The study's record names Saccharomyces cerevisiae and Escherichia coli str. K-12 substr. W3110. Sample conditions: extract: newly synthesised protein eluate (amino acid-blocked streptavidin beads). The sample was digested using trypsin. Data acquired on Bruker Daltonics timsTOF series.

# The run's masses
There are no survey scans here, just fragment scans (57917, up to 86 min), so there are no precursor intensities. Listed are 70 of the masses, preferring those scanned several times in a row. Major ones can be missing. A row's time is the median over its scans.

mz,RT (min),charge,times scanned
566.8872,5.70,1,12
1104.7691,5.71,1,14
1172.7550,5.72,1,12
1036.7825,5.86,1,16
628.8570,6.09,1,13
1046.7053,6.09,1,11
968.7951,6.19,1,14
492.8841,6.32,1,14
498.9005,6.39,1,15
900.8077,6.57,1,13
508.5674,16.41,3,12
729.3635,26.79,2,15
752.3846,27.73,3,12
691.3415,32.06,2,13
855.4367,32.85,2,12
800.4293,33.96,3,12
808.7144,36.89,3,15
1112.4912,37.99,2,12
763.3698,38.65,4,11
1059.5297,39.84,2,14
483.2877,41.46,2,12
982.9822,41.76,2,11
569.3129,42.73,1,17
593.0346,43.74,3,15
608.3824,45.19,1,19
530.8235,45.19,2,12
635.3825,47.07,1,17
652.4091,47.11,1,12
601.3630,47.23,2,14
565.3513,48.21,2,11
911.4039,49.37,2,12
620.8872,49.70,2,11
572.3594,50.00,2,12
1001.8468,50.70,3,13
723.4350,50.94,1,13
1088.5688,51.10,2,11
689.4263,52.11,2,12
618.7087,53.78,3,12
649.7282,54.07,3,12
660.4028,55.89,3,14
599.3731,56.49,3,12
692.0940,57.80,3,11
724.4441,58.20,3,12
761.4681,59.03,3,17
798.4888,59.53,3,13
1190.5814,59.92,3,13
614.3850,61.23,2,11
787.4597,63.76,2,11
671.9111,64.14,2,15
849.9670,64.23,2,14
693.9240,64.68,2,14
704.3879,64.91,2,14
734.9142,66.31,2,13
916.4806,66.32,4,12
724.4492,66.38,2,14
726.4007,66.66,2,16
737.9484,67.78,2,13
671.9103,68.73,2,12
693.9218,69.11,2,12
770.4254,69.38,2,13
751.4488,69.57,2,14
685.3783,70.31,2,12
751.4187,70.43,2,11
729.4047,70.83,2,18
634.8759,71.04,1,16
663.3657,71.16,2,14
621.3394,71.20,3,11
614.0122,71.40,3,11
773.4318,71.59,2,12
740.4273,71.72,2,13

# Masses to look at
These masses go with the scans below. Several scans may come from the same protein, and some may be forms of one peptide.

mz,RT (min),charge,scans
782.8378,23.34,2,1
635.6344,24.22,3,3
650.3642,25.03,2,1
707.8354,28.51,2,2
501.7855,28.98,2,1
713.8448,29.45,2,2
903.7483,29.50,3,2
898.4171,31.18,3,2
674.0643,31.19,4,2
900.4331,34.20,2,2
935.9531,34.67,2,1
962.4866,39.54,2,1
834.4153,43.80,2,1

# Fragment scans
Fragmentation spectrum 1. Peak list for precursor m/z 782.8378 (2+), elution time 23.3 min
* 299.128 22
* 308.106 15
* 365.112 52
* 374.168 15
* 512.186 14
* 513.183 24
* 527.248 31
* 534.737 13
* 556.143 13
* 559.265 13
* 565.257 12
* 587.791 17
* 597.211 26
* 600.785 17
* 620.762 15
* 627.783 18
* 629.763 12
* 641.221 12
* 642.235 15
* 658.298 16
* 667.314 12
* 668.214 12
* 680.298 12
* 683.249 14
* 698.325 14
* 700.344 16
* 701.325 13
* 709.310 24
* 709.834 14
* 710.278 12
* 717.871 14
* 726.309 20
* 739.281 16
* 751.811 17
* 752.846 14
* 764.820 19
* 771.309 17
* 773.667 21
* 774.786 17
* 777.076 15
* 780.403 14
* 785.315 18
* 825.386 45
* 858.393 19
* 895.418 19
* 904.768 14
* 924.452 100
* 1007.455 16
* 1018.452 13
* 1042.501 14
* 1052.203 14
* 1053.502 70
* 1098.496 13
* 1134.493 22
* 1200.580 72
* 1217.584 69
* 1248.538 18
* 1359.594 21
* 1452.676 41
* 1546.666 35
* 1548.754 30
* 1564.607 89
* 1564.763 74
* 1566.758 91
What each peak is:
| m/z | ion |
|---|---|
| 365.112 | y3 |
| 374.168 | b5 |
| 512.186 | y4 |
| 527.248 | b12++ |
| 600.785 | b13++ |
| 641.221 | y5 |
| 698.325 | a9 |
| 709.310 | b15++ |
| 726.309 | b9 |
| 825.386 | b10 |
| 924.452 | b11 |
| 1053.502 | b12 |
| 1134.493 | y10 |
| 1200.580 | b13 |
| 1248.538 | y12 |
Hits:
1. TGSAGGTGHVVEFC[Carbamidomethyl]GE | high
Protein: 3-isopropylmalate dehydratase large subunit (leuC, Q8XA00)

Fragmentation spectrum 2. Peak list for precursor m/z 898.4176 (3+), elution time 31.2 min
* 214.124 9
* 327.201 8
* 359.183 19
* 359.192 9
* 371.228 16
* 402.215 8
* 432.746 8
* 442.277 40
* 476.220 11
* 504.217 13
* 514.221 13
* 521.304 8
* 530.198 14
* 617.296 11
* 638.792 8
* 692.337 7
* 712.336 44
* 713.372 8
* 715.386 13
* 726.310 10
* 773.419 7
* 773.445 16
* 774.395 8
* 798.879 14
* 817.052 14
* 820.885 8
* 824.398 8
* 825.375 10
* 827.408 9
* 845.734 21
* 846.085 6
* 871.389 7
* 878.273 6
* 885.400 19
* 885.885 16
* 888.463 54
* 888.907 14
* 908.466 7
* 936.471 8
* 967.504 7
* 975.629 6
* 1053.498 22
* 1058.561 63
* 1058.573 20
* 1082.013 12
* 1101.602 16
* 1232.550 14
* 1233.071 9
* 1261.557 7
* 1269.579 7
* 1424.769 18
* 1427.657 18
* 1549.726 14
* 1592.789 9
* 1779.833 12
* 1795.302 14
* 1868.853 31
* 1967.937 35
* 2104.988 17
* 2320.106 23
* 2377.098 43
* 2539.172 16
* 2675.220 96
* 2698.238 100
Relative to scan 1, this peptide measures about 1128.57 Da heavier. Shared peaks include that scan's b9, b10 and b12. Shifted by that mass: scan 1's y12 to 2377.098 (y22 here).
What each peak is:
| m/z | ion |
|---|---|
| 514.221 | b7-H2O |
| 692.337 | y6 |
| 726.310 | b9 |
| 820.885 | y14++ |
| 825.375 | b10 |
| 845.734 | y24+++ |
| 885.400 | y15++ |
| 1053.498 | b12 |
| 1058.561 | y9-H2O |
| 1868.853 | y16 |
| 1967.937 | y17 |
| 2104.988 | y18 |
| 2320.106 | y21 |
| 2377.098 | y22 |
Hits:
1. TGSAGGTGHVVEFC[Carbamidomethyl]GEAIRDLSMEGR | fairly high
Protein: 3-isopropylmalate dehydratase large subunit (leuC, Q8XA00)

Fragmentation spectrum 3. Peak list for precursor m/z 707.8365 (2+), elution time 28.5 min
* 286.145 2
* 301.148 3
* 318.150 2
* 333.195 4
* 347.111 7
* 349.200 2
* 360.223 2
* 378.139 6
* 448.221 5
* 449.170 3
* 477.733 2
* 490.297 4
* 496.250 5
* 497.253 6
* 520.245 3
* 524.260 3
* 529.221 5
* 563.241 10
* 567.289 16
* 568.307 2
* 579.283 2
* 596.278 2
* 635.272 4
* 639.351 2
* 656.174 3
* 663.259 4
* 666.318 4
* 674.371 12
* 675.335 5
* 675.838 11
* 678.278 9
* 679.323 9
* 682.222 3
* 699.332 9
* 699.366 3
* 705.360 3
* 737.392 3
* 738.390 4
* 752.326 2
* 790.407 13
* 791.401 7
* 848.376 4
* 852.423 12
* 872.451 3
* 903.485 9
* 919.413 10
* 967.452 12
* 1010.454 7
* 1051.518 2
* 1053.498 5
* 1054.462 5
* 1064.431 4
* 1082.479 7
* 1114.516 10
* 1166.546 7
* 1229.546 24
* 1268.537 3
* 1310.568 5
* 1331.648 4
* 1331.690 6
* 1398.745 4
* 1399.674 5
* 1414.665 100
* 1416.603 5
What each peak is:
| m/z | ion |
|---|---|
| 301.148 | b3 |
| 333.195 | y2 |
| 448.221 | b4 |
| 496.250 | y3 |
| 563.241 | b5 |
| 567.289 | y4 |
| 678.278 | b6 |
| 679.323 | y11++ |
| 699.332 | precursor-NH3++ |
| 737.392 | y6 |
| 848.376 | b8 |
| 852.423 | y7 |
| 919.413 | b9 |
| 967.452 | y8 |
| 1082.479 | b10 |
| 1114.516 | y9 |
| 1229.546 | y10 |
| 1268.537 | b11 |
| 1414.665 | precursor |
Hits:
1. GKDFDDAVAYWK | high
Protein: 3-isopropylmalate dehydratase large subunit (leuC, Q8XA00)

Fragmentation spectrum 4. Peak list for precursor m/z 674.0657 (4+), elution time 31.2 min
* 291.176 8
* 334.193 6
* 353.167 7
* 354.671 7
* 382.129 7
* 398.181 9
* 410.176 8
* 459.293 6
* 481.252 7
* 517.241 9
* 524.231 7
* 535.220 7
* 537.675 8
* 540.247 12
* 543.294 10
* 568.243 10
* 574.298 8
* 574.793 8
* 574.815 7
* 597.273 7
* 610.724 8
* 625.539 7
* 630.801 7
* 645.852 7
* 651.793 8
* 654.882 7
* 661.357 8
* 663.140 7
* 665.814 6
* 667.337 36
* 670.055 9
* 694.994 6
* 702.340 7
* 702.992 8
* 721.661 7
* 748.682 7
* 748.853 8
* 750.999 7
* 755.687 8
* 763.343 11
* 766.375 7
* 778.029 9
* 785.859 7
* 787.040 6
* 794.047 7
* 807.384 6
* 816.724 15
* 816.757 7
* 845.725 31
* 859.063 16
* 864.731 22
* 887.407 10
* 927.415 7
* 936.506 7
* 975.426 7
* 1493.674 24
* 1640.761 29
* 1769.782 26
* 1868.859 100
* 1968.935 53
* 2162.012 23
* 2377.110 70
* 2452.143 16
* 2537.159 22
The same neutral mass as scan 2, at another charge and at about the same time. The peaks in common include scan 2's y16, y22 and y24+++.
What each peak is:
| m/z | ion |
|---|---|
| 574.298 | y10++ |
| 667.337 | y12++ |
| 702.340 | y18+++ |
| 807.384 | b10-H2O |
| 816.724 | y23+++ |
| 845.725 | y24+++ |
| 864.731 | y25+++ |
| 1493.674 | y13 |
| 1640.761 | y14 |
| 1769.782 | y15 |
| 1868.859 | y16 |
| 2162.012 | y19 |
| 2377.110 | y22 |
Hits:
1. TGSAGGTGHVVEFC[Carbamidomethyl]GEAIRDLSMEGR | fairly high
Protein: 3-isopropylmalate dehydratase large subunit (leuC, Q8XA00)

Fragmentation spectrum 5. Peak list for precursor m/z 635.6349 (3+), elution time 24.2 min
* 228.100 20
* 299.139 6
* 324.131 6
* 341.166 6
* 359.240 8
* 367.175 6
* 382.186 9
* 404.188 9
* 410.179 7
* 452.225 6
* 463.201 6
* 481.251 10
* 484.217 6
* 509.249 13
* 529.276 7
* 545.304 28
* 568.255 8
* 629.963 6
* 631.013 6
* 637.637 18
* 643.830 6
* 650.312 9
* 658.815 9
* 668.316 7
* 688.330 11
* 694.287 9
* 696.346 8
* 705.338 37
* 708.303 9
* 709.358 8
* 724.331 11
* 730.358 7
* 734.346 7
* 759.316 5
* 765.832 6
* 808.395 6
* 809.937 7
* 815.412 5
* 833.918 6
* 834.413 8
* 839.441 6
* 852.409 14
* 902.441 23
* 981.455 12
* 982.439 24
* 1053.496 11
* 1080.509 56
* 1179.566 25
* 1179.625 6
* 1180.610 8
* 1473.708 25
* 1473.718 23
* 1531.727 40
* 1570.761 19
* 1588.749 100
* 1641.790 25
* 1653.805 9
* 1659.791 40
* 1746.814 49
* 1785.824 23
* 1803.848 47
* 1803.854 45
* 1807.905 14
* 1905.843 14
Against scan 1, the neutral mass is about 340.22 Da heavier. Recurring here: that scan's b12. Shifted by that mass: scan 1's y3 to 705.338 (y6 here), y4 to 852.409 (y7 here), y5 to 981.455 (y8 here), y12 to 1588.749 (y15 here).
What each peak is:
| m/z | ion |
|---|---|
| 228.100 | b3-H2O |
| 299.139 | b4-H2O |
| 359.240 | y3 |
| 404.188 | b10-H2O++ |
| 545.304 | y5 |
| 629.963 | precursor-NH3+++ |
| 650.312 | y11-NH3++ |
| 658.815 | y11++ |
| 705.338 | y6 |
| 708.303 | b9-H2O |
| 852.409 | y7 |
| 902.441 | y18++ |
| 981.455 | y8 |
| 1053.496 | b12 |
| 1080.509 | y9 |
| 1179.566 | y10 |
| 1531.727 | y14 |
| 1570.761 | y15-H2O |
| 1588.749 | y15 |
| 1641.790 | y16-H2O |
| 1659.791 | y16 |
| 1746.814 | y17 |
| 1785.824 | y18-H2O |
| 1803.848 | y18 |
Hits:
1. TGSAGGTGHVVEFC[Carbamidomethyl]GEAIR | high
Protein: 3-isopropylmalate dehydratase large subunit (leuC, Q8XA00)

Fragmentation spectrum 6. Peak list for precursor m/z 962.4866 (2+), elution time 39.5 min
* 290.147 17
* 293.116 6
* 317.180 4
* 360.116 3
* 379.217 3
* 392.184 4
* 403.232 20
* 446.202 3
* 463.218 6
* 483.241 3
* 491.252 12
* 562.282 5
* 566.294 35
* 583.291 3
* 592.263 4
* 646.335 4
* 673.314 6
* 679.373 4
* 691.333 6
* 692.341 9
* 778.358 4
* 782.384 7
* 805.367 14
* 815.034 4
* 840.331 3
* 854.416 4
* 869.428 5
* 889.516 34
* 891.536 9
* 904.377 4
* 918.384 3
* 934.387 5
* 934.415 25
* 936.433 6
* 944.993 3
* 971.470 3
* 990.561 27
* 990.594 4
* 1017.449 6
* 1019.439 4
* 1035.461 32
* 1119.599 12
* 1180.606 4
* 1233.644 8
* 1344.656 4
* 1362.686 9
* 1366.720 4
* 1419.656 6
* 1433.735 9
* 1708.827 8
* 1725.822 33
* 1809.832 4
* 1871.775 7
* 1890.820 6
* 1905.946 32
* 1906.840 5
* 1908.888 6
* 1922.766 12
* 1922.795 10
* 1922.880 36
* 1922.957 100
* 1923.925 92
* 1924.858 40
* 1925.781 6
What each peak is:
| m/z | ion |
|---|---|
| 290.147 | y2 |
| 293.116 | internal YE |
| 392.184 | internal VYE |
| 403.232 | y3 |
| 463.218 | internal VYEA |
| 491.252 | b4 |
| 562.282 | b5 |
| 566.294 | y4 |
| 673.314 | b6-H2O |
| 679.373 | y5 |
| 691.333 | b6 |
| 805.367 | b7 |
| 854.416 | y14-H2O++ |
| 889.516 | y7 |
| 934.415 | b8 |
| 990.561 | y8 |
| 1017.449 | b9-H2O |
| 1035.461 | b9 |
| 1119.599 | y9 |
| 1233.644 | y10 |
| 1344.656 | y11-H2O |
| 1362.686 | y11 |
| 1433.735 | y12 |
| 1708.827 | y14-NH3 |
| 1725.822 | y14 |
Hits:
1. VVYEAENETPLLYIDR | high
Protein: 3-isopropylmalate dehydratase large subunit (leuC, Q8XA00)

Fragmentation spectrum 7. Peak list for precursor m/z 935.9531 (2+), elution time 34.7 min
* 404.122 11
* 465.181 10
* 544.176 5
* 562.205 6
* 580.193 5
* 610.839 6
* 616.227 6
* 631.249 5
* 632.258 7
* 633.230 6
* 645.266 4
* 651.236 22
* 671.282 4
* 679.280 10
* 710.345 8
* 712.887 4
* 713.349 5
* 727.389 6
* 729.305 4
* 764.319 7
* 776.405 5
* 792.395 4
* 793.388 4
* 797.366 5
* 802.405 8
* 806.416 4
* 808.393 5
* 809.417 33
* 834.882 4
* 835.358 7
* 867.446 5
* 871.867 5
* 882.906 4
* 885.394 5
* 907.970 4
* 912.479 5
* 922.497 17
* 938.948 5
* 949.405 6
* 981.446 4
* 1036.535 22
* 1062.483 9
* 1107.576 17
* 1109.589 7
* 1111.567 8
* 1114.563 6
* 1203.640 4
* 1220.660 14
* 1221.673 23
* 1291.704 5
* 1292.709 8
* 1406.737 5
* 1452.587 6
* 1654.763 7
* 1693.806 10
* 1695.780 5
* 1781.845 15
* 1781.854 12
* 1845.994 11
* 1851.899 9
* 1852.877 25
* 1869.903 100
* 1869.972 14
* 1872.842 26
What each peak is:
| m/z | ion |
|---|---|
| 404.122 | internal DC[Carbamidomethyl]Q |
| 465.181 | y4 |
| 580.193 | y5 |
| 610.839 | b12++ |
| 633.230 | y6-H2O |
| 651.236 | y6 |
| 710.345 | b7 |
| 764.319 | y7 |
| 809.417 | b8 |
| 835.358 | y8 |
| 882.906 | b17-NH3++ |
| 922.497 | b9 |
| 949.405 | y9 |
| 1036.535 | b10 |
| 1062.483 | y10 |
| 1107.576 | b11 |
| 1203.640 | b12-NH3 |
| 1220.660 | b12 |
| 1291.704 | b13 |
| 1406.737 | b14 |
| 1781.845 | b17 |
Hits:
1. SGVSHELVLNAIADC[Carbamidomethyl]QSA | high
Protein: 3-dehydroquinate synthase (aroB, Q8X824)

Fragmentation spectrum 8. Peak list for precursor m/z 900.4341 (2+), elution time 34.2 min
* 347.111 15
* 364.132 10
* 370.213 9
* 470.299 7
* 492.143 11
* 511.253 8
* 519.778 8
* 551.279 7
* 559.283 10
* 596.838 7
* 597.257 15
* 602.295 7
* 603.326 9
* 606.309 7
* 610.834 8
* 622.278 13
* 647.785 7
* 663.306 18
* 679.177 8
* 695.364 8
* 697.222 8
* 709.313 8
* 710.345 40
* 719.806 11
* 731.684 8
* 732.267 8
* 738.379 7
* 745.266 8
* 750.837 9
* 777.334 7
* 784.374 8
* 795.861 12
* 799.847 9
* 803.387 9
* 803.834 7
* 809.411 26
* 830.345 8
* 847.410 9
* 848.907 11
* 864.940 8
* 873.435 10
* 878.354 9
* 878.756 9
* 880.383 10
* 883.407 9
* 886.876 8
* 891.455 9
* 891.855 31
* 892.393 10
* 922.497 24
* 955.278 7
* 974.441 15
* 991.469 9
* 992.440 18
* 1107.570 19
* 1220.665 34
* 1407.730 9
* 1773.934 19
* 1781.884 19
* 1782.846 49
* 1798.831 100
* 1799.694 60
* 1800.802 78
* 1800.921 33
Relative to scan 7, this peptide measures about 71.04 Da lighter. Shared peaks include scan 7's b7, b8, b9, b11, b12 and b12++. Shifted by that mass: scan 7's y9 to 878.354 (y8 here).
What each peak is:
| m/z | ion |
|---|---|
| 492.143 | y4-NH3 |
| 597.257 | b6 |
| 610.834 | b12++ |
| 695.364 | b14-NH3++ |
| 710.345 | b7 |
| 809.411 | b8 |
| 878.354 | y8 |
| 922.497 | b9 |
| 974.441 | y9-NH3 |
| 991.469 | y9 |
| 1107.570 | b11 |
| 1220.665 | b12 |
Hits:
1. SGVSHELVLNAIADC[Carbamidomethyl]QS | fairly high
Protein: 3-dehydroquinate synthase (aroB, Q8X824)

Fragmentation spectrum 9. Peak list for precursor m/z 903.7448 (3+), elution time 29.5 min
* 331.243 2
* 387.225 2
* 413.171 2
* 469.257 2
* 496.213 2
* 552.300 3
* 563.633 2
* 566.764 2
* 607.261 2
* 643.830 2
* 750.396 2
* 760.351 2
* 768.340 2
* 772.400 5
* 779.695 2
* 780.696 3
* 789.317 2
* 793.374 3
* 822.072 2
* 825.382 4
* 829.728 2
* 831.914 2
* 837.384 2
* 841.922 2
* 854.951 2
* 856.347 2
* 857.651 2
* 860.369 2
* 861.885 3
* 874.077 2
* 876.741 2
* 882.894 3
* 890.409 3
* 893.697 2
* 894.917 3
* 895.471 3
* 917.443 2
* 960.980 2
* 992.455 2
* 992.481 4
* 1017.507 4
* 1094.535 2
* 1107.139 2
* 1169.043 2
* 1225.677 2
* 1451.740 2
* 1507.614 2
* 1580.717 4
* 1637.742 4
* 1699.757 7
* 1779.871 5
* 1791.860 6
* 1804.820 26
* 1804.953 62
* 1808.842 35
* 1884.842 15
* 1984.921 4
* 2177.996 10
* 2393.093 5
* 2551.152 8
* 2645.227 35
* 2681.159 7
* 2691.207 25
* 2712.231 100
Compared with scan 4, the neutral mass is about 15.98 Da heavier. Shifted by that mass: scan 4's y16 to 1884.842, y19 to 2177.996, y22 to 2393.093.
What each peak is:
| m/z | ion |
|---|---|
| 413.171 | b6-H2O |
| 825.382 | b10 |
| 992.455 | y17++ |
| 1884.842 | y16 |
| 2177.996 | y19 |
| 2393.093 | y22 |
| 2551.152 | y24 |
Hits:
1. TGSAGGTGHVVEFC[Carbamidomethyl]GEAIRDLSM[Oxidation]EGR | low
Protein: 3-isopropylmalate dehydratase large subunit (leuC, Q8XA00), if the peptide is right

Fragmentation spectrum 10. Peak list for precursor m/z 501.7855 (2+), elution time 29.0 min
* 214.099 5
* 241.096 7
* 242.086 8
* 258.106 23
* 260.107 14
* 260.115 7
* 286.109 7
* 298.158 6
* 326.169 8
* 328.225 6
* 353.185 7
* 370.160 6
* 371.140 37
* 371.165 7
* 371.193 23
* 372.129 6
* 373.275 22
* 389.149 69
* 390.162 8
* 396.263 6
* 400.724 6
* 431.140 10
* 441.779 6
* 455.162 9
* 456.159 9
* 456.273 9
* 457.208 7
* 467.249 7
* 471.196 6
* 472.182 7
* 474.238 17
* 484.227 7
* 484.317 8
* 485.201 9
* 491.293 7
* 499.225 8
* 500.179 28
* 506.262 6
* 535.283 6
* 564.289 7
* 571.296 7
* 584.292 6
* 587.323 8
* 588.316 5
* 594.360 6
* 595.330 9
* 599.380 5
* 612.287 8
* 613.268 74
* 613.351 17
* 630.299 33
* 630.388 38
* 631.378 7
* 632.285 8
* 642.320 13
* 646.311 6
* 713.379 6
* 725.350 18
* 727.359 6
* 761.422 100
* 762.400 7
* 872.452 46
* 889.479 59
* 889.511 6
What each peak is:
| m/z | ion |
|---|---|
| 258.106 | internal QE |
| 260.107 | internal QM |
| 371.140 | internal MQE-H2O |
| 371.193 | internal QEL |
| 373.275 | y3 |
| 389.149 | internal MQE |
| 484.227 | b4-NH3 |
| 484.317 | y4-H2O |
| 612.287 | b5-H2O |
| 613.268 | b5-NH3 |
| 613.351 | y5-NH3 |
| 630.299 | b5 |
| 630.388 | y5 |
| 761.422 | y6 |
| 872.452 | y7-NH3 |
| 889.479 | y7 |
Hits:
1. IQMQELIK | high
Protein: 3-isopropylmalate dehydratase large subunit (leuC, Q8XA00)

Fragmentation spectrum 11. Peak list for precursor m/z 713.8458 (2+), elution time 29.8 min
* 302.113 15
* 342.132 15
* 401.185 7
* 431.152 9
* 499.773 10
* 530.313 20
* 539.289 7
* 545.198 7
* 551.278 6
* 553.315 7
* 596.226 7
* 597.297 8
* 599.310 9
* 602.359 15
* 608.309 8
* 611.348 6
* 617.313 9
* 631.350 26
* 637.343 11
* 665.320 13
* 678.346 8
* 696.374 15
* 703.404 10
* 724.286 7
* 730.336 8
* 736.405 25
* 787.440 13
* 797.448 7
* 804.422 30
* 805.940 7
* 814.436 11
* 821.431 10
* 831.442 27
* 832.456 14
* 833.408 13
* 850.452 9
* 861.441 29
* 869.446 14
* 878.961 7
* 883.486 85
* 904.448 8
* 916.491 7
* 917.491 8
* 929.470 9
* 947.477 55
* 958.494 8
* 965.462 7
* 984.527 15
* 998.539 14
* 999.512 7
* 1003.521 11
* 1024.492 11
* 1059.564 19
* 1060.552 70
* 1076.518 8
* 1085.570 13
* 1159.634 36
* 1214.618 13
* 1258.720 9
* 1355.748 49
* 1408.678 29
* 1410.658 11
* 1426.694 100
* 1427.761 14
What each peak is:
| m/z | ion |
|---|---|
| 342.132 | b3 |
| 599.310 | y10-NH3++ |
| 665.320 | y11++ |
| 736.405 | y6 |
| 883.486 | y7 |
| 984.527 | y8 |
| 1085.570 | y9 |
| 1214.618 | y10 |
| 1426.694 | precursor |
Hits:
1. PDETTFNYVKGR | high
Protein: 3-isopropylmalate dehydratase large subunit (leuC, Q8XA00)

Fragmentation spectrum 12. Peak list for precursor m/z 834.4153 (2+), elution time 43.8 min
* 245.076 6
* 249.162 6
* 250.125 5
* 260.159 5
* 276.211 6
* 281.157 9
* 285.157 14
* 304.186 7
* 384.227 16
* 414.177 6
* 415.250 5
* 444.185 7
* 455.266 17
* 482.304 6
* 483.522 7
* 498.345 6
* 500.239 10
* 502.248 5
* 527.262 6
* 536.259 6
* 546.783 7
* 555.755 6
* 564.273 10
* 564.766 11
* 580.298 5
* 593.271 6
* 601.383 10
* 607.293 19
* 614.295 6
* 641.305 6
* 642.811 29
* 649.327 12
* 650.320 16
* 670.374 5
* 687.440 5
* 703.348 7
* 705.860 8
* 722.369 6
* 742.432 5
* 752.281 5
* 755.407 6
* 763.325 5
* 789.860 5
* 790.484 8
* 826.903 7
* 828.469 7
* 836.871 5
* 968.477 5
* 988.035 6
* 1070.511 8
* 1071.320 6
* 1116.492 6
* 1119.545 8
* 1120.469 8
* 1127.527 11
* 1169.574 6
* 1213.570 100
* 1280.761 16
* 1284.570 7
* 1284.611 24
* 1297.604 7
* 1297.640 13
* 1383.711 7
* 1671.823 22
What each peak is:
| m/z | ion |
|---|---|
| 285.157 | b3 |
| 384.227 | b4 |
| 455.266 | b5 |
| 607.293 | y10++ |
| 642.811 | y11++ |
| 649.327 | b7-H2O |
| 1127.527 | b11-H2O |
| 1213.570 | y10 |
| 1284.611 | y11 |
Hits:
1. [Carbamyl]-AGLVAPDETTFNYVK | very low
Protein: 3-isopropylmalate dehydratase large subunit (leuC, Q8XA00), if the peptide is right

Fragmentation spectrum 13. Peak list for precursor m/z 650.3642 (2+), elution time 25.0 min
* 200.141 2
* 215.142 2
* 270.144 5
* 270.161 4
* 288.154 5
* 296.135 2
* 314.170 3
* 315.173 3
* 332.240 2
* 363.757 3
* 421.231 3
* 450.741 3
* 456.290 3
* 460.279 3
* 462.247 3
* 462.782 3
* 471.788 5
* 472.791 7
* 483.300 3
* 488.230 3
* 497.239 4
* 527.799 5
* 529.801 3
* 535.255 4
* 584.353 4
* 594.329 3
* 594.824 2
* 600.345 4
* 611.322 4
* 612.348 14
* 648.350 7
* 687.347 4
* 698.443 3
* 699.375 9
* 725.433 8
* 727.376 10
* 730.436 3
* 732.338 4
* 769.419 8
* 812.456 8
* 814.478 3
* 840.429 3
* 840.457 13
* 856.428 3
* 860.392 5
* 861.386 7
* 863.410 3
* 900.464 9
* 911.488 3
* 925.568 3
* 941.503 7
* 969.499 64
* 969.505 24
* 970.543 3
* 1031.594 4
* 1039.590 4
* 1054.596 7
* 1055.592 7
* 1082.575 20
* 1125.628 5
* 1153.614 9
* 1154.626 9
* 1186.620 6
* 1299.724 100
What each peak is:
| m/z | ion |
|---|---|
| 215.142 | a2 |
| 314.170 | internal AEI |
| 460.279 | y4 |
| 462.782 | y9-H2O++ |
| 471.788 | y9++ |
| 769.419 | b7 |
| 812.456 | y8-NH3 |
| 840.457 | b8 |
| 941.503 | a9 |
| 969.499 | b9 |
| 1039.590 | y10-H2O |
| 1082.575 | b10 |
| 1125.628 | a11 |
| 1153.614 | b11 |
| 1154.626 | b11 iso1 |
| 1186.620 | y11 |
| 1299.724 | precursor |
Hits:
1. IEDLRAAAEIAK | high
Protein: 3-isopropylmalate dehydratase large subunit (leuC, Q8XA00)

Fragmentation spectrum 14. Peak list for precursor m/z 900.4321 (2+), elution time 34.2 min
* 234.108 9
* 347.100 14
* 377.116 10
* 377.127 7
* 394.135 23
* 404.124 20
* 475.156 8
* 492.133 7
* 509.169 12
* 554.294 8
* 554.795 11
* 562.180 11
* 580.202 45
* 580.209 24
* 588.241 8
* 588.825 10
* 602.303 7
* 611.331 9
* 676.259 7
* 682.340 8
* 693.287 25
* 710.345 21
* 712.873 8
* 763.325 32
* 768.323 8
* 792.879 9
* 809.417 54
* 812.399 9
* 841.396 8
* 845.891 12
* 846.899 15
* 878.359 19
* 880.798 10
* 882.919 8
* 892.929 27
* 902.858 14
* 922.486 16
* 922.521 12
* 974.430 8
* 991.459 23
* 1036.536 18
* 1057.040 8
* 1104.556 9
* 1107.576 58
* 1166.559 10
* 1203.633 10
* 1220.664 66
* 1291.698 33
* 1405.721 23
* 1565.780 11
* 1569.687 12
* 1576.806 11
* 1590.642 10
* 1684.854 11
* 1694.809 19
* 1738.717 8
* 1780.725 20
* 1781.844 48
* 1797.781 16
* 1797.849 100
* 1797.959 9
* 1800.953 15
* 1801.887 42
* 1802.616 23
The same precursor as scan 8 and at about the same time. Recurring here: that scan's b7, b8, b9, b11, b12, y8 and y9.
What each peak is:
| m/z | ion |
|---|---|
| 234.108 | y2 |
| 347.100 | internal ADC[Carbamidomethyl] |
| 377.116 | y3-NH3 |
| 394.135 | y3 |
| 404.124 | internal DC[Carbamidomethyl]Q |
| 475.156 | internal ADC[Carbamidomethyl]Q |
| 492.133 | y4-NH3 |
| 509.169 | y4 |
| 554.294 | b11++ |
| 580.202 | y5 |
| 676.259 | y6-NH3 |
| 693.287 | y6 |
| 710.345 | b7 |
| 809.417 | b8 |
| 878.359 | y8 |
| 922.486 | b9 |
| 974.430 | y9-NH3 |
| 991.459 | y9 |
| 1036.536 | b10 |
| 1107.576 | b11 |
| 1203.633 | b12-NH3 |
| 1220.664 | b12 |
| 1291.698 | b13 |
| 1694.809 | b16 |
Hits:
1. SGVSHELVLNAIADC[Carbamidomethyl]QS | high
Protein: 3-dehydroquinate synthase (aroB, Q8X824)

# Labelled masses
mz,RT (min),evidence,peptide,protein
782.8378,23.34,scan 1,TGSAGGTGHVVEFC[Carbamidomethyl]GE,leuC
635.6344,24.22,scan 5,TGSAGGTGHVVEFC[Carbamidomethyl]GEAIR,leuC
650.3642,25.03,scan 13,IEDLRAAAEIAK,leuC
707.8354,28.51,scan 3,GKDFDDAVAYWK,leuC
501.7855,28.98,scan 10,IQMQELIK,leuC
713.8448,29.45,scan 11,PDETTFNYVKGR,leuC
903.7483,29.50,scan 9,TGSAGGTGHVVEFC[Carbamidomethyl]GEAIRDLSM[Oxidation]EGR (uncertain),"leuC, if the peptide is right"
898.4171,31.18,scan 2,TGSAGGTGHVVEFC[Carbamidomethyl]GEAIRDLSMEGR,leuC
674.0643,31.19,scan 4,TGSAGGTGHVVEFC[Carbamidomethyl]GEAIRDLSMEGR,leuC
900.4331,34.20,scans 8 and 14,SGVSHELVLNAIADC[Carbamidomethyl]QS,aroB
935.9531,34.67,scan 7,SGVSHELVLNAIADC[Carbamidomethyl]QSA,aroB
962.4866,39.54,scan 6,VVYEAENETPLLYIDR,leuC
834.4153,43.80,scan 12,[Carbamyl]-AGLVAPDETTFNYVK (only a guess),"leuC, if the peptide is right"

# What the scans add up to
- Scans 1, 2, 3, 4, 5, 6, 10, 11 and 13: 8 peptides of 3-isopropylmalate dehydratase large subunit (leuC, Q8XA00). These scans cover residues 14-29, 81-88, 191-216, 235-246, 252-263 and 352-363 of its 466 residues. Scans 9 and 12 may belong here too.
- Scans 7, 8 and 14: 2 peptides of 3-dehydroquinate synthase (aroB, Q8X824). These scans cover residues 345-362 of its 362 residues.